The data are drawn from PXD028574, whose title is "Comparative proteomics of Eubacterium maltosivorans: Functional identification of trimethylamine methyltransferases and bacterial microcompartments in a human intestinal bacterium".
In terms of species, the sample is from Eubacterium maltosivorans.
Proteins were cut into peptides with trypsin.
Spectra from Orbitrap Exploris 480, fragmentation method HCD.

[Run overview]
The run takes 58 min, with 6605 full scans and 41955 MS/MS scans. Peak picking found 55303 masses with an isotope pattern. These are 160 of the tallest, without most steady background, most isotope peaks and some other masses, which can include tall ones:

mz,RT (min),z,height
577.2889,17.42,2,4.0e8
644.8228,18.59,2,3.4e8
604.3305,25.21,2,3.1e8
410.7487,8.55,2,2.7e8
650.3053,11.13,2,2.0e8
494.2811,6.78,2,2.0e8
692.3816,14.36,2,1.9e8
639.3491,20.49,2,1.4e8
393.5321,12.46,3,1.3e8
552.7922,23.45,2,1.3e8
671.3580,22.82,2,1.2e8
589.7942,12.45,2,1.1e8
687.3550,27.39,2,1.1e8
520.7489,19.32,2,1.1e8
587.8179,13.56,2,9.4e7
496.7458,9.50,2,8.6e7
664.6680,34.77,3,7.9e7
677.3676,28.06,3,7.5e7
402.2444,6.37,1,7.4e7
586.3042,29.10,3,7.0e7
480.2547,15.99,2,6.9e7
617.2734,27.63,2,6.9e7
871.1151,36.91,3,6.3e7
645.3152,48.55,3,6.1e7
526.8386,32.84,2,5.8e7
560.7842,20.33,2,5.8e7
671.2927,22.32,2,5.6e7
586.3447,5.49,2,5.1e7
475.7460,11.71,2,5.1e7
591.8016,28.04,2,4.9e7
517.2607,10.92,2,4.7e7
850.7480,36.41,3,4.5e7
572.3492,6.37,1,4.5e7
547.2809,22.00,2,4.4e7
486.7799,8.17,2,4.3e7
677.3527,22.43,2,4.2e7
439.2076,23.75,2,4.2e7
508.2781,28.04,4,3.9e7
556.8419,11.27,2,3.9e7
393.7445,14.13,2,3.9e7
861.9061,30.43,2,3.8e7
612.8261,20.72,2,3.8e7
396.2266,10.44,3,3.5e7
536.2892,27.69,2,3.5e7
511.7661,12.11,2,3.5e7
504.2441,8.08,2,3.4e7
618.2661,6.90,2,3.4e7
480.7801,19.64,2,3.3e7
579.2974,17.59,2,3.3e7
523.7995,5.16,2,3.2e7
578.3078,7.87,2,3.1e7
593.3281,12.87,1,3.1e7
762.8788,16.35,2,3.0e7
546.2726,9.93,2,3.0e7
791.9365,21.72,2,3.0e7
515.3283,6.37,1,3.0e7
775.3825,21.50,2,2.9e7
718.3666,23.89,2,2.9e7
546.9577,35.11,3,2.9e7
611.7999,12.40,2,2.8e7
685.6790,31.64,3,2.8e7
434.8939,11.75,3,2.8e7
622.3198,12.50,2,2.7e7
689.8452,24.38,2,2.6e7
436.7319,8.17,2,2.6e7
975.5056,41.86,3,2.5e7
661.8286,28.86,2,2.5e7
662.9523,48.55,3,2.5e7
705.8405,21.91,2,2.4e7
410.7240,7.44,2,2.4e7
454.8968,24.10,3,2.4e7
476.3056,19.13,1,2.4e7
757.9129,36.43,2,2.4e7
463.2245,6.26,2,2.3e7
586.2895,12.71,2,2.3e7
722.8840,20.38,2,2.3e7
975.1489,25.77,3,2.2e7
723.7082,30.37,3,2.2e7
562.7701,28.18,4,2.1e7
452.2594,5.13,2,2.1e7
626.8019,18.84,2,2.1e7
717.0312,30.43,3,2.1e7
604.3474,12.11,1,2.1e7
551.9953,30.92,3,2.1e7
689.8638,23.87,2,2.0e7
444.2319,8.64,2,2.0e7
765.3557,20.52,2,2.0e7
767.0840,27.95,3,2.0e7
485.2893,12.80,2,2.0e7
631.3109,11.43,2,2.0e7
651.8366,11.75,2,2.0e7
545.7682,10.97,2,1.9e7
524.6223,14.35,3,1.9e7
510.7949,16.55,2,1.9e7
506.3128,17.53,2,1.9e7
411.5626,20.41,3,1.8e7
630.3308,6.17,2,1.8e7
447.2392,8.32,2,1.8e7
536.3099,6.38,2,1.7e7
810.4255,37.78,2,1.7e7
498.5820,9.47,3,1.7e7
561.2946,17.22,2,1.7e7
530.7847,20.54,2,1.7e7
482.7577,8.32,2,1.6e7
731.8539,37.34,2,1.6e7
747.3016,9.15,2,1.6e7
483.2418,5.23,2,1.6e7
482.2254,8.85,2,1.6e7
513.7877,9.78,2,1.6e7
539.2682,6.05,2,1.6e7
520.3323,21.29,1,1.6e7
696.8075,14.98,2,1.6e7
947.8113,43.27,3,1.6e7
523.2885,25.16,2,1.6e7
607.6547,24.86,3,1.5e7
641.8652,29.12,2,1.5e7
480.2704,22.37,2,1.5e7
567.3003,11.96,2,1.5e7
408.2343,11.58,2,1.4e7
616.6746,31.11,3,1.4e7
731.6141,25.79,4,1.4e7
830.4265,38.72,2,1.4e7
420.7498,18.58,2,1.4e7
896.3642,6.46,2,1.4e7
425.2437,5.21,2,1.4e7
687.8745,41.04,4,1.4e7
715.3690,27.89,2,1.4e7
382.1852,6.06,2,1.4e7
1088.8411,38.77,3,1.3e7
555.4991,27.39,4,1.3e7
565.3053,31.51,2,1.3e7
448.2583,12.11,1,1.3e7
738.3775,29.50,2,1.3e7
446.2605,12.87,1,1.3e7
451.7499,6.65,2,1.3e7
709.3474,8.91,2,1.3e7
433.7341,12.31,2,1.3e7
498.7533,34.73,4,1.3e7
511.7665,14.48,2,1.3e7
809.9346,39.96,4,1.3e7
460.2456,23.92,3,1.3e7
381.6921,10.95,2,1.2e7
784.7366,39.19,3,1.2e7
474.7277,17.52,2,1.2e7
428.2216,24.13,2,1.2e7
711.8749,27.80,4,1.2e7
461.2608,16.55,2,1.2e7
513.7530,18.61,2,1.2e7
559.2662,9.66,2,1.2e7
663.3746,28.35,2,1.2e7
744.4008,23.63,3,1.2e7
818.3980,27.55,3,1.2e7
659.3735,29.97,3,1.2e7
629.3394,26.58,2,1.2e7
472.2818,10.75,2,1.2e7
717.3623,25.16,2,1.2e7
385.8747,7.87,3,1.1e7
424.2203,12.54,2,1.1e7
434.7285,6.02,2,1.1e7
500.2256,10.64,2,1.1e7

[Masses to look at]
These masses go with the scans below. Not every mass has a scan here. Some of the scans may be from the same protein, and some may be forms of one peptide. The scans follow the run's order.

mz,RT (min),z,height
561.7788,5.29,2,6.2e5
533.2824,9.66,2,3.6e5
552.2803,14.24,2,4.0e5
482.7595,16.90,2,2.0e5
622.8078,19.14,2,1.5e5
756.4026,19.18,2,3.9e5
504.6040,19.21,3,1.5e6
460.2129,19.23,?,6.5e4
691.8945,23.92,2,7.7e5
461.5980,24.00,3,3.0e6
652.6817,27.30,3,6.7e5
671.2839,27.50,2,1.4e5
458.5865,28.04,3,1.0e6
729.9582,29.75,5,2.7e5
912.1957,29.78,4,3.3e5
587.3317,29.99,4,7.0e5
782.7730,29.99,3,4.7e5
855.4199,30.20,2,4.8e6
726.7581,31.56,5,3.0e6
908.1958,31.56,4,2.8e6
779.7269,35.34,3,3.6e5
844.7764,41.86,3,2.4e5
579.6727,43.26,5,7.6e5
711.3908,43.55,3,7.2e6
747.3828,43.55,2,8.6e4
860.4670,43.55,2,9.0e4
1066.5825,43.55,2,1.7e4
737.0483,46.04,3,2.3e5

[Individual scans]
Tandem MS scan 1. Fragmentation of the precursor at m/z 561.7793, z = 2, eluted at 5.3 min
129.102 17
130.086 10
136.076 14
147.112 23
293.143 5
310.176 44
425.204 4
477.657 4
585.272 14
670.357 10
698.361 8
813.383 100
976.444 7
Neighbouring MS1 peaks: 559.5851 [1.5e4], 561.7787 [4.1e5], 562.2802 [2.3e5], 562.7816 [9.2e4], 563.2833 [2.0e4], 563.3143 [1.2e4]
Best candidate: ARENNIDYK (0.99)
Source protein: Large ribosomal subunit protein uL10 (rplJ, A0A4P9CED3)
Peak identities:
129.102 17 y1-H2O
130.086 10 y1-NH3
136.076 14 Imm-Y
147.112 23 y1
293.143 5 b5 2+
310.176 44 y2
425.204 4 y3
477.657 4 none
585.272 14 b5
670.357 10 none
698.361 8 b6
813.383 100 b7
976.444 7 b8

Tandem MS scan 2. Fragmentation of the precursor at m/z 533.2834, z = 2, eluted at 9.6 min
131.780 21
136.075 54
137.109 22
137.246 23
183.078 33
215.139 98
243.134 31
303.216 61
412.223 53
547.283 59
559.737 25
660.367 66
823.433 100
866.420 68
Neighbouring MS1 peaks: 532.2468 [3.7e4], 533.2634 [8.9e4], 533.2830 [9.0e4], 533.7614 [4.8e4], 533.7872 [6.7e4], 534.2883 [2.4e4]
Best candidate: EIYIEDKR (0.99)
Source protein: Pyruvate carboxylase (CPZ25_016565, A0A4V1GMD1)
Peak identities:
131.780 21 none
136.075 54 Imm-Y
137.109 22 none
137.246 23 none
183.078 33 none
215.139 98 a2
243.134 31 b2
303.216 61 y2
412.223 53 y6 2+
547.283 59 y4
559.737 25 none
660.367 66 y5
823.433 100 y6
866.420 68 none

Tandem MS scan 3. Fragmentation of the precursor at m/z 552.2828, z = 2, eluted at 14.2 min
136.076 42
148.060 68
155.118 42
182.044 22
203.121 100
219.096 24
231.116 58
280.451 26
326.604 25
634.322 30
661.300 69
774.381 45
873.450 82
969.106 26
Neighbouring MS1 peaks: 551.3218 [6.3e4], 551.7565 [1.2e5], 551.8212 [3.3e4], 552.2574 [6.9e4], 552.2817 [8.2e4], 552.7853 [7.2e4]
Best candidate: VMVIC[Propionamide]ENPK (0.35)
Source protein: Large ribosomal subunit protein bL36 (rpmJ, A0A4P9CAA2), if the peptide is right
Peak identities:
136.076 42 none
148.060 68 none
155.118 42 none
182.044 22 none
203.121 100 a2
219.096 24 none
231.116 58 b2
280.451 26 none
326.604 25 none
634.322 30 none
661.300 69 y5
774.381 45 y6
873.450 82 y7
969.106 26 none

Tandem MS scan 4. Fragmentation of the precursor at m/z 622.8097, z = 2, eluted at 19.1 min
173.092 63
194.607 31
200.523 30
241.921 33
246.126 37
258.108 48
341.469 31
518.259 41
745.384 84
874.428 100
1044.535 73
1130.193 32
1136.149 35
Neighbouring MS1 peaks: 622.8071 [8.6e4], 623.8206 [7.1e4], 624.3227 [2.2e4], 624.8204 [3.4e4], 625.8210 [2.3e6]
Best candidate: AEGLENIDEVR (0.99)
Source protein: Dihydroorotate dehydrogenase (pyrD, A0A4P9CAV3)
Peak identities:
173.092 63 a2
194.607 31 none
200.523 30 none
241.921 33 none
246.126 37 none
258.108 48 b3
341.469 31 none
518.259 41 y4
745.384 84 y6
874.428 100 y7
1044.535 73 y9
1130.193 32 none
1136.149 35 none

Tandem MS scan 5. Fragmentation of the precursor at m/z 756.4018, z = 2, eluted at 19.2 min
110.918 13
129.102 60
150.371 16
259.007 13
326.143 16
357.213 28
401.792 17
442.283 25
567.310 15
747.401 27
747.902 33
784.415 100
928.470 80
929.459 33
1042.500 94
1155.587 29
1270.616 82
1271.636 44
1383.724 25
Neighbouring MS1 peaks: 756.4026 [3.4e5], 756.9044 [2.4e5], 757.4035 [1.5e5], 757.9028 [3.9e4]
Best candidate: KLDINGSPMNPVAR (0.99)
Source protein: V-type ATP synthase beta chain (atpB, A0A4P9C4Y7)
Peak identities:
110.918 13 none
129.102 60 none
150.371 16 none
259.007 13 none
326.143 16 none
357.213 28 b3
401.792 17 none
442.283 25 y4
567.310 15 b5-NH3
747.401 27 parent-H2O 2+
747.902 33 parent-NH3 2+
784.415 100 y7
928.470 80 y9
929.459 33 none
1042.500 94 y10
1155.587 29 y11
1270.616 82 y12
1271.636 44 none
1383.724 25 y13

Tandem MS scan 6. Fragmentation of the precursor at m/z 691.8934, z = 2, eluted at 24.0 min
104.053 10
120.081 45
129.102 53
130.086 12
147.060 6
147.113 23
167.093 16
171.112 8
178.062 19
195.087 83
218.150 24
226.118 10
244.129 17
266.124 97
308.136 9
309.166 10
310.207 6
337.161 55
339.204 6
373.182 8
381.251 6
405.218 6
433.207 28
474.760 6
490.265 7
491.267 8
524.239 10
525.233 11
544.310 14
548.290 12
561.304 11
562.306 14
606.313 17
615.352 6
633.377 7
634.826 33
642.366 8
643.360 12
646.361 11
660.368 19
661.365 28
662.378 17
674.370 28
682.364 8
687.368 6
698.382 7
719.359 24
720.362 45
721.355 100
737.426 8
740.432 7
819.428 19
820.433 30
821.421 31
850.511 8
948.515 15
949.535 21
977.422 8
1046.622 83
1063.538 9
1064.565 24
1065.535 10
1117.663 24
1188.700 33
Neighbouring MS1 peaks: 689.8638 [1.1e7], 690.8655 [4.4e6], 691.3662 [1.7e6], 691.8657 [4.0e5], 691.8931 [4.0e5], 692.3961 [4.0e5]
Best candidate: GHAAPVLYATLAAK (0.99)
Source protein: Transketolase (CPZ25_010845, A0A4P9C8J2)
Peak identities:
104.053 10 none
120.081 45 none
129.102 53 y1-H2O
130.086 12 y1-NH3
147.060 6 none
147.113 23 y1
167.093 16 a2
171.112 8 none
178.062 19 none
195.087 83 b2
218.150 24 y2
226.118 10 none
244.129 17 none
266.124 97 b3
308.136 9 none
309.166 10 a4
310.207 6 none
337.161 55 b4
339.204 6 int(AAPV)
373.182 8 none
381.251 6 int(APVL)
405.218 6 b8 2+
433.207 28 none
474.760 6 none
490.265 7 none
491.267 8 b10 2+
524.239 10 none
525.233 11 none
544.310 14 int(PVLYA)
548.290 12 none
561.304 11 none
562.306 14 none
606.313 17 none
615.352 6 none
633.377 7 none
634.826 33 none
642.366 8 none
643.360 12 none
646.361 11 b7
660.368 19 none
661.365 28 none
662.378 17 none
674.370 28 none
682.364 8 none
687.368 6 none
698.382 7 none
719.359 24 none
720.362 45 none
721.355 100 none
737.426 8 y7
740.432 7 none
819.428 19 none
820.433 30 none
821.421 31 none
850.511 8 y8
948.515 15 none
949.535 21 none
977.422 8 none
1046.622 83 y10
1063.538 9 none
1064.565 24 none
1065.535 10 none
1117.663 24 y11
1188.700 33 y12

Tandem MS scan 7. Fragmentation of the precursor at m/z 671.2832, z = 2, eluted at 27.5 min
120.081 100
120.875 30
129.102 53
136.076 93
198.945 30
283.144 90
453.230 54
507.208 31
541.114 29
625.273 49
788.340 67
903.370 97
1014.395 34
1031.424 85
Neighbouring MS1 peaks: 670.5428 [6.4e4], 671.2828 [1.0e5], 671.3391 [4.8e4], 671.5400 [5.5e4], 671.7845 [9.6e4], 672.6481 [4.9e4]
Best candidate: FYQDYGDFMR (0.99)
Source protein: Pyruvate carboxylase (CPZ25_016565, A0A4V1GMD1)
Peak identities:
120.081 100 Imm-F
120.875 30 none
129.102 53 none
136.076 93 Imm-Y
198.945 30 none
283.144 90 a2
453.230 54 y3
507.208 31 y8-H2O 2+
541.114 29 none
625.273 49 y5
788.340 67 y6
903.370 97 y7
1014.395 34 y8-NH3
1031.424 85 y8

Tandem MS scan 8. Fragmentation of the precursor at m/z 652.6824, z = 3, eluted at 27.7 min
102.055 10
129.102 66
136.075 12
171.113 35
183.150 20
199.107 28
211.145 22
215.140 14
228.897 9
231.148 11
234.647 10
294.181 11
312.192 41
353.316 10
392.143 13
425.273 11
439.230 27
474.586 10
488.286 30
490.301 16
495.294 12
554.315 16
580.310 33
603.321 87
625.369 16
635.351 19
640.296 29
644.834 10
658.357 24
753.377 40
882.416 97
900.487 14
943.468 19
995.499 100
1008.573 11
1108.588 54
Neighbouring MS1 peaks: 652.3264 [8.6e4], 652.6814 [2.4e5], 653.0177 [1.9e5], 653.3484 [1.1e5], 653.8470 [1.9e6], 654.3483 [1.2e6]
Best candidate: not identified

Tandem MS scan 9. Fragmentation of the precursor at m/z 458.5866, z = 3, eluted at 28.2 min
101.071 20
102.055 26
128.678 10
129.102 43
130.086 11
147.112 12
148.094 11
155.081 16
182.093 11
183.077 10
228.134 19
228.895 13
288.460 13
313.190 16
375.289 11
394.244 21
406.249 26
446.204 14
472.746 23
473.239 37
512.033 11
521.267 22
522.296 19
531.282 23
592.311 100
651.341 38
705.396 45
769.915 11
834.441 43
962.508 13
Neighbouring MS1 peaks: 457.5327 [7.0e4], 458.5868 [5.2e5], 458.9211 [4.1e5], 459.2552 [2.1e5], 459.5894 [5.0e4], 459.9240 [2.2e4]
Best candidate: QAIVQEIADKMK (0.99)
Source protein: Large ribosomal subunit protein uL10 (rplJ, A0A4P9CED3)
Peak identities:
101.071 20 a1
102.055 26 Imm-E
128.678 10 none
129.102 43 y1-H2O
130.086 11 y1-NH3
147.112 12 y1
148.094 11 none
155.081 16 none
182.093 11 b2-H2O
183.077 10 b2-NH3
228.134 19 int(VQ)
228.895 13 none
288.460 13 none
313.190 16 b3
375.289 11 none
394.244 21 b4-H2O
406.249 26 y3
446.204 14 int(ADKM)
472.746 23 y8-H2O 2+
473.239 37 y8-NH3 2+
512.033 11 none
521.267 22 y4
522.296 19 b5-H2O
531.282 23 y9 2+
592.311 100 y5
651.341 38 b6-H2O
705.396 45 y6
769.915 11 none
834.441 43 y7
962.508 13 y8

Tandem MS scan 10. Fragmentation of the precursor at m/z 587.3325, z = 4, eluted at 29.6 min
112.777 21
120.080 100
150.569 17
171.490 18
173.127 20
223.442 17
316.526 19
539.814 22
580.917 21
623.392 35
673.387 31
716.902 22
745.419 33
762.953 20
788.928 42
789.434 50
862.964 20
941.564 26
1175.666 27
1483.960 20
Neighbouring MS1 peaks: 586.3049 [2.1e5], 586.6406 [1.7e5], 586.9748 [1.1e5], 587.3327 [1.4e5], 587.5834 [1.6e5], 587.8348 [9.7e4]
Best candidate: GQKLPVFSGSGLPHAQLAAQIAR (0.90)
Source protein: V-type ATP synthase beta chain (atpB, A0A4P9C4Y7)
Peak identities:
112.777 21 none
120.080 100 Imm-F
150.569 17 none
171.490 18 none
173.127 20 none
223.442 17 none
316.526 19 none
539.814 22 y10 2+
580.917 21 none
623.392 35 b6
673.387 31 y13 2+
716.902 22 y14 2+
745.419 33 y15 2+
762.953 20 none
788.928 42 y16 2+
789.434 50 y16 2+ 13C
862.964 20 none
941.564 26 y9
1175.666 27 y11
1483.960 20 none

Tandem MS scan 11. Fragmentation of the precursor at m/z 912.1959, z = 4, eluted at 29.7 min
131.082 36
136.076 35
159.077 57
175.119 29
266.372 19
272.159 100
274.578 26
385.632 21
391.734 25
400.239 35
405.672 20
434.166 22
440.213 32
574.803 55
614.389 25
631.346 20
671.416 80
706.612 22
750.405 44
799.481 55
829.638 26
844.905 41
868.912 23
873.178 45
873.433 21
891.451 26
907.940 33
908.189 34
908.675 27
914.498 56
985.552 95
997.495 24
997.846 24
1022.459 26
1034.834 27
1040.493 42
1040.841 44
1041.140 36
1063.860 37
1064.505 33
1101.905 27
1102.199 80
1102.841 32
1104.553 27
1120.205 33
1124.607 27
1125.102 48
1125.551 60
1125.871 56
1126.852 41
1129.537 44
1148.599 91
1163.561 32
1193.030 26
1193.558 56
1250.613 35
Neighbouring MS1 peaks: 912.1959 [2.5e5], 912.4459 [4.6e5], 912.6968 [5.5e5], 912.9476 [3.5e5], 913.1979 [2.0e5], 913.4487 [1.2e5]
Best candidate: SALANAENNHNM[Oxidation]DPEKLYIDQIYADQGPTLKR (0.90)
Source protein: Large ribosomal subunit protein uL22 (rplV, A0A4P9C8J4)
Peak identities:
131.082 36 a2
136.076 35 Imm-Y
159.077 57 b2
175.119 29 y1
266.372 19 none
272.159 100 b3
274.578 26 none
385.632 21 none
391.734 25 y7-NH3 2+
400.239 35 y7 2+
405.672 20 none
434.166 22 none
440.213 32 b5-NH3
574.803 55 y10 2+
614.389 25 y5
631.346 20 y11 2+
671.416 80 y6
706.612 22 none
750.405 44 none
799.481 55 y7
829.638 26 none
844.905 41 none
868.912 23 none
873.178 45 none
873.433 21 none
891.451 26 none
907.940 33 parent-NH3 4+
908.189 34 parent-NH3 4+ 13C
908.675 27 none
914.498 56 y8
985.552 95 y9
997.495 24 none
997.846 24 none
1022.459 26 b10
1034.834 27 none
1040.493 42 none
1040.841 44 none
1041.140 36 none
1063.860 37 y27 3+
1064.505 33 none
1101.905 27 none
1102.199 80 none
1102.841 32 none
1104.553 27 none
1120.205 33 none
1124.607 27 y19 2+
1125.102 48 y19 2+ 13C
1125.551 60 y29 3+
1125.871 56 none
1126.852 41 none
1129.537 44 none
1148.599 91 y10
1163.561 32 none
1193.030 26 b21 2+
1193.558 56 none
1250.613 35 none

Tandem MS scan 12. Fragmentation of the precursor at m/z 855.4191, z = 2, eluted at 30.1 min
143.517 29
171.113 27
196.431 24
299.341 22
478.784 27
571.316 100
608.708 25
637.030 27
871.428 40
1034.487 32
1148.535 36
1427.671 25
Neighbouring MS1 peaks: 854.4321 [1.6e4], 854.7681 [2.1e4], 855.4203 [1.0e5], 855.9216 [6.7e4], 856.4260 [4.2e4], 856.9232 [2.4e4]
Best candidate: AVLFMNYANDPAVER (0.90)
Source protein: V-type ATP synthase beta chain (atpB, A0A4P9C4Y7)
Peak identities:
143.517 29 none
171.113 27 b2
196.431 24 none
299.341 22 none
478.784 27 none
571.316 100 y5
608.708 25 none
637.030 27 none
871.428 40 y8
1034.487 32 y9
1148.535 36 y10
1427.671 25 none

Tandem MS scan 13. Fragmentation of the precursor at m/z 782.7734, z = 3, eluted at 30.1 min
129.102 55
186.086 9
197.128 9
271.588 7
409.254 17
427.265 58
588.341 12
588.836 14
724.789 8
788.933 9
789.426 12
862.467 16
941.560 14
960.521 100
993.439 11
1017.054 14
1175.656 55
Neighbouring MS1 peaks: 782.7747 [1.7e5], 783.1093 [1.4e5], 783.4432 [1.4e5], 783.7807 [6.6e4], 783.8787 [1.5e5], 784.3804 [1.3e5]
Same neutral mass as scan 10, in a different charge state and at about the same time. Shared peaks include that scan's y9, y11 and y16 2+.
Best candidate: GQKLPVFSGSGLPHAQLAAQIAR (0.90)
Source protein: V-type ATP synthase beta chain (atpB, A0A4P9C4Y7)
Peak identities:
129.102 55 none
186.086 9 b2
197.128 9 int(PV)
271.588 7 none
409.254 17 b4-H2O
427.265 58 b4
588.341 12 y11 2+
588.836 14 none
724.789 8 none
788.933 9 y16 2+
789.426 12 none
862.467 16 y17 2+
941.560 14 y9
960.521 100 y19 2+
993.439 11 none
1017.054 14 y20 2+
1175.656 55 y11

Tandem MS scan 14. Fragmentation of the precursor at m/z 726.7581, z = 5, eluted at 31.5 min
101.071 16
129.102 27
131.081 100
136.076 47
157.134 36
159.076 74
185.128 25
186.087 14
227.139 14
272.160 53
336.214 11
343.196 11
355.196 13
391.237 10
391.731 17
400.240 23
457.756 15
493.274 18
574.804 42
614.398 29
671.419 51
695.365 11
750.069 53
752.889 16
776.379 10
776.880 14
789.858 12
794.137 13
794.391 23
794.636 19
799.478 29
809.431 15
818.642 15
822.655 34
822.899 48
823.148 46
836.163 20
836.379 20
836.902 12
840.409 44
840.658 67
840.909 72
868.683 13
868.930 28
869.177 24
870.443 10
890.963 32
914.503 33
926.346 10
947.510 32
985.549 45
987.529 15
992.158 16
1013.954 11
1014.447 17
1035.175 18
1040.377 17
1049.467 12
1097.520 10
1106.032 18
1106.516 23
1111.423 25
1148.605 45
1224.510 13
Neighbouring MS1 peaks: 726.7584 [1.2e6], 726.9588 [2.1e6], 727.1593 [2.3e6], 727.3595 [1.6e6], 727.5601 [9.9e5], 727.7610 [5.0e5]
Against scan 11, this peptide measures about 16.00 Da lighter. Recurring here: scan 11's y5, y6, y7, y7 2+, y8, y9, y10 and y10 2+.
Best candidate: SALANAENNHNMDPEKLYIDQIYADQGPTLKR (0.90)
Source protein: Large ribosomal subunit protein uL22 (rplV, A0A4P9C8J4)
Peak identities:
101.071 16 Imm-Q
129.102 27 none
131.081 100 a2
136.076 47 Imm-Y
157.134 36 int(AL-CO)
159.076 74 b2
185.128 25 int(AL)
186.087 14 int(AN)
227.139 14 none
272.160 53 b3
336.214 11 y6 2+
343.196 11 b4
355.196 13 int(PEK)
391.237 10 y7-H2O 2+
391.731 17 y7-NH3 2+
400.240 23 y7 2+
457.756 15 y8 2+
493.274 18 y9 2+
574.804 42 y10 2+
614.398 29 y5
671.419 51 y6
695.365 11 none
750.069 53 y19 3+
752.889 16 y13 2+
776.379 10 none
776.880 14 none
789.858 12 none
794.137 13 none
794.391 23 none
794.636 19 none
799.478 29 y7
809.431 15 y14 2+
818.642 15 none
822.655 34 none
822.899 48 none
823.148 46 none
836.163 20 none
836.379 20 none
836.902 12 none
840.409 44 none
840.658 67 none
840.909 72 none
868.683 13 none
868.930 28 none
869.177 24 none
870.443 10 none
890.963 32 y15 2+
914.503 33 y8
926.346 10 none
947.510 32 y16 2+
985.549 45 y9
987.529 15 none
992.158 16 none
1013.954 11 none
1014.447 17 none
1035.175 18 none
1040.377 17 none
1049.467 12 none
1097.520 10 none
1106.032 18 none
1106.516 23 none
1111.423 25 none
1148.605 45 y10
1224.510 13 none

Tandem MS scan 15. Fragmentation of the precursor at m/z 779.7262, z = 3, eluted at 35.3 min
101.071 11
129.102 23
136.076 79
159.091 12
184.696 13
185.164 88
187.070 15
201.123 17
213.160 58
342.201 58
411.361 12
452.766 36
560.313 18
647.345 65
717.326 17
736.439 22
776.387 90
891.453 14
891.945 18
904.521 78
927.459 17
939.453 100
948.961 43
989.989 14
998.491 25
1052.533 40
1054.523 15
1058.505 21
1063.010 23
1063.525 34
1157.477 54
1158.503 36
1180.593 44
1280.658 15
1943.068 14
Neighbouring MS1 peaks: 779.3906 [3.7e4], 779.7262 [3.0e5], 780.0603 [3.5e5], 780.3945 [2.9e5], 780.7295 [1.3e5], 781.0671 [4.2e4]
Best candidate: VLEVN[Deamidated]GDKAMVQLYESSQGLR (0.90)
Source protein: V-type ATP synthase beta chain (atpB, A0A4P9C4Y7)
Peak identities:
101.071 11 Imm-Q
129.102 23 none
136.076 79 Imm-Y
159.091 12 none
184.696 13 none
185.164 88 a2
187.070 15 none
201.123 17 none
213.160 58 b2
342.201 58 b3
411.361 12 none
452.766 36 none
560.313 18 y5
647.345 65 y6
717.326 17 none
736.439 22 none
776.387 90 y7
891.453 14 none
891.945 18 none
904.521 78 none
927.459 17 none
939.453 100 y8
948.961 43 y17 2+
989.989 14 none
998.491 25 y18 2+
1052.533 40 y9
1054.523 15 none
1058.505 21 none
1063.010 23 y19 2+
1063.525 34 none
1157.477 54 none
1158.503 36 none
1180.593 44 y10
1280.658 15 none
1943.068 14 none

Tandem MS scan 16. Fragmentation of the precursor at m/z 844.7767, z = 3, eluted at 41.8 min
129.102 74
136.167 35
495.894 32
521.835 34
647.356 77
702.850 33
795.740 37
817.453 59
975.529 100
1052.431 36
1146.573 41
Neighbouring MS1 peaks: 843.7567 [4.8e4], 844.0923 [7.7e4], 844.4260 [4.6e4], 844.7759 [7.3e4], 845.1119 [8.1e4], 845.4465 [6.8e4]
Best candidate: KIPGVDM[Oxidation]STGSLGQGISAAVGMALGAK (0.60)
Source protein: Transketolase (CPZ25_010845, A0A4P9C8J2), if the peptide is right
Peak identities:
129.102 74 y1-H2O
136.167 35 none
495.894 32 none
521.835 34 none
647.356 77 y7
702.850 33 none
795.740 37 none
817.453 59 y9
975.529 100 y11
1052.431 36 none
1146.573 41 none

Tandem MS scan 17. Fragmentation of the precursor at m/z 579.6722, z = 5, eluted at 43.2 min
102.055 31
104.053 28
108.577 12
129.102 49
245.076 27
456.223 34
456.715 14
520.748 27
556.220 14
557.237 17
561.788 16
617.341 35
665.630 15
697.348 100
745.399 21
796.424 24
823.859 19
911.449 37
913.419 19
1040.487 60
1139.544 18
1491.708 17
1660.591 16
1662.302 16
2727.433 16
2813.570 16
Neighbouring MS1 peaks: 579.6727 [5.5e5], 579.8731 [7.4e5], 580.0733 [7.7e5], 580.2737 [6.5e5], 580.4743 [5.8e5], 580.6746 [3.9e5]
Best candidate: unidentified

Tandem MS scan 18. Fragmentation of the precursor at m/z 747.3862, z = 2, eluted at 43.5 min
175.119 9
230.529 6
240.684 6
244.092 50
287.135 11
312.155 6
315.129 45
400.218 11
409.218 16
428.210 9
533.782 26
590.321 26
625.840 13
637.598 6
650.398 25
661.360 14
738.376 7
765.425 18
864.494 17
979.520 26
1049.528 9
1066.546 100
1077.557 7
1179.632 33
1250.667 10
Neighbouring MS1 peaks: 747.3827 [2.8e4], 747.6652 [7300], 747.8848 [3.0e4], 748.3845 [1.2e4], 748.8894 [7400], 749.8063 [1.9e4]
Best candidate: GDAALSDVDKIYAR (0.99)
Source protein: V-type ATP synthase beta chain (atpB, A0A4P9C4Y7)
Peak identities:
175.119 9 y1
230.529 6 none
240.684 6 none
244.092 50 b3
287.135 11 a4
312.155 6 none
315.129 45 b4
400.218 11 a5
409.218 16 y3
428.210 9 b5
533.782 26 y9 2+
590.321 26 y10 2+
625.840 13 y11 2+
637.598 6 none
650.398 25 y5
661.360 14 y12 2+
738.376 7 parent-H2O 2+
765.425 18 y6
864.494 17 y7
979.520 26 y8
1049.528 9 y9-NH3
1066.546 100 y9
1077.557 7 none
1179.632 33 y10
1250.667 10 y11

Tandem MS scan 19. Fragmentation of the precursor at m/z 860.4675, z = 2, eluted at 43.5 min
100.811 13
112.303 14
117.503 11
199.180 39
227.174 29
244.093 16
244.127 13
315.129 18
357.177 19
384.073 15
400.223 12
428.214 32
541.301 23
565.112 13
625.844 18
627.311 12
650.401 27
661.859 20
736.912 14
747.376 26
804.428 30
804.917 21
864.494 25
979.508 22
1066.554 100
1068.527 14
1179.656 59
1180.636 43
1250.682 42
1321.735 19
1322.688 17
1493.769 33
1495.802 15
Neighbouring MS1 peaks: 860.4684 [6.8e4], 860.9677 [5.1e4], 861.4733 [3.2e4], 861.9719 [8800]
Relative to scan 18, this peptide measures about 226.16 Da heavier. The two peak together, so the shorter may have broken off the longer in the ion source. Recurring here: scan 18's y5, y7, y8, y9, y10, y11 and y11 2+. Shifted by that mass: that scan's b4 to 541.30 (b6 here).
Best candidate: ILGDAALSDVDKIYAR (0.99)
Source protein: V-type ATP synthase beta chain (atpB, A0A4P9C4Y7)
Peak identities:
100.811 13 none
112.303 14 none
117.503 11 none
199.180 39 a2
227.174 29 b2
244.093 16 int(GDA)
244.127 13 none
315.129 18 int(GDAA)
357.177 19 int(LGDA)
384.073 15 none
400.223 12 none
428.214 32 none
541.301 23 b6
565.112 13 none
625.844 18 y11 2+
627.311 12 none
650.401 27 y5
661.859 20 none
736.912 14 none
747.376 26 y14 2+
804.428 30 none
804.917 21 none
864.494 25 y7
979.508 22 y8
1066.554 100 y9
1068.527 14 none
1179.656 59 y10
1180.636 43 b12-H2O
1250.682 42 y11
1321.735 19 y12
1322.688 17 none
1493.769 33 y14
1495.802 15 none

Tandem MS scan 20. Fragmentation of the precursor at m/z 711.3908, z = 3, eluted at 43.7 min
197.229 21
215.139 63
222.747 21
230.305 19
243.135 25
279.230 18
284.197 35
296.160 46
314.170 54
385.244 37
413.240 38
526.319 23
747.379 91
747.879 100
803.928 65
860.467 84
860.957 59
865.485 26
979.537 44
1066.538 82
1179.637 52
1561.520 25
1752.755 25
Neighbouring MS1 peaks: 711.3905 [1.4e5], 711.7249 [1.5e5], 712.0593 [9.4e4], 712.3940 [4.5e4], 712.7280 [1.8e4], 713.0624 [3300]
Against scan 19, this peptide measures about 412.23 Da heavier. The two peak together, so the shorter may have broken off the longer in the ion source. Shared peaks include that scan's y9, y10 and y14 2+.
Best candidate: ELAVILGDAALSDVDKIYAR (0.90)
Source protein: V-type ATP synthase beta chain (atpB, A0A4P9C4Y7)
Peak identities:
197.229 21 none
215.139 63 a2
222.747 21 none
230.305 19 none
243.135 25 b2
279.230 18 none
284.197 35 int(LAV)
296.160 46 b3-H2O
314.170 54 b3
385.244 37 a4
413.240 38 b4
526.319 23 b5
747.379 91 y14 2+
747.879 100 y14 2+ 13C
803.928 65 y15 2+
860.467 84 y16 2+
860.957 59 none
865.485 26 none
979.537 44 y8
1066.538 82 y9
1179.637 52 y10
1561.520 25 none
1752.755 25 none

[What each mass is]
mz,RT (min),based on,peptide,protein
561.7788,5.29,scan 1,ARENNIDYK,rplJ
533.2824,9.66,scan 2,EIYIEDKR,Pyruvate carboxylase (A0A4V1GMD1)
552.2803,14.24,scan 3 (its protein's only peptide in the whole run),VMVIC[Propionamide]ENPK (only a guess),"rpmJ, if the peptide is right (rests on one peptide)"
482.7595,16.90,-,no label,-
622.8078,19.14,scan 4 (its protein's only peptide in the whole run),AEGLENIDEVR,pyrD (rests on one peptide)
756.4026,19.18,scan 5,KLDINGSPMNPVAR,atpB
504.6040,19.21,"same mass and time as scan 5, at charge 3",KLDINGSPMNPVAR,atpB
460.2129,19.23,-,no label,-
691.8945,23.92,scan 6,GHAAPVLYATLAAK,Transketolase (A0A4P9C8J2)
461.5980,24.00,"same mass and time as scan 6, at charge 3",GHAAPVLYATLAAK,Transketolase (A0A4P9C8J2)
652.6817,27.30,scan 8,no label,-
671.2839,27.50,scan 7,FYQDYGDFMR,Pyruvate carboxylase (A0A4V1GMD1)
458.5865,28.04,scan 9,QAIVQEIADKMK,rplJ
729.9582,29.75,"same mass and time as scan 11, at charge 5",SALANAENNHNM[Oxidation]DPEKLYIDQIYADQGPTLKR,rplV
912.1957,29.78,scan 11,SALANAENNHNM[Oxidation]DPEKLYIDQIYADQGPTLKR,rplV
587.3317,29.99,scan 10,GQKLPVFSGSGLPHAQLAAQIAR,atpB
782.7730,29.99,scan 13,GQKLPVFSGSGLPHAQLAAQIAR,atpB
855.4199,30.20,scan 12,AVLFMNYANDPAVER,atpB
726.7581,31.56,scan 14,SALANAENNHNMDPEKLYIDQIYADQGPTLKR,rplV
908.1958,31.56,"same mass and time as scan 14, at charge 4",SALANAENNHNMDPEKLYIDQIYADQGPTLKR,rplV
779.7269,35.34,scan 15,VLEVN[Deamidated]GDKAMVQLYESSQGLR,atpB
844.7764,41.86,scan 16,KIPGVDM[Oxidation]STGSLGQGISAAVGMALGAK (uncertain),"Transketolase (A0A4P9C8J2), if the peptide is right"
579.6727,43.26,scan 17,no label,-
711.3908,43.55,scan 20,ELAVILGDAALSDVDKIYAR,atpB
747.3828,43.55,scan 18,GDAALSDVDKIYAR,atpB
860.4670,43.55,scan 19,ILGDAALSDVDKIYAR,atpB
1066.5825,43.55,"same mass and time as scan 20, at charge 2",ELAVILGDAALSDVDKIYAR,atpB
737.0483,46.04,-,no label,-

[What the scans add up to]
- Scans 1 and 9: 2 peptides of Large ribosomal subunit protein uL10 (rplJ, A0A4P9CED3). These scans cover residues 8-19 and 44-52 of its 175 residues.
- Scans 2 and 7: 2 peptides of Pyruvate carboxylase (CPZ25_016565, A0A4V1GMD1). These scans cover residues 985-994 and 1048-1055 of its 1142 residues.
- Scans 5, 10, 12, 13, 15, 18, 19 and 20: 7 peptides of V-type ATP synthase beta chain (atpB, A0A4P9C4Y7). These scans cover residues 44-64, 108-121, 144-166, 207-221 and 384-403 of its 469 residues.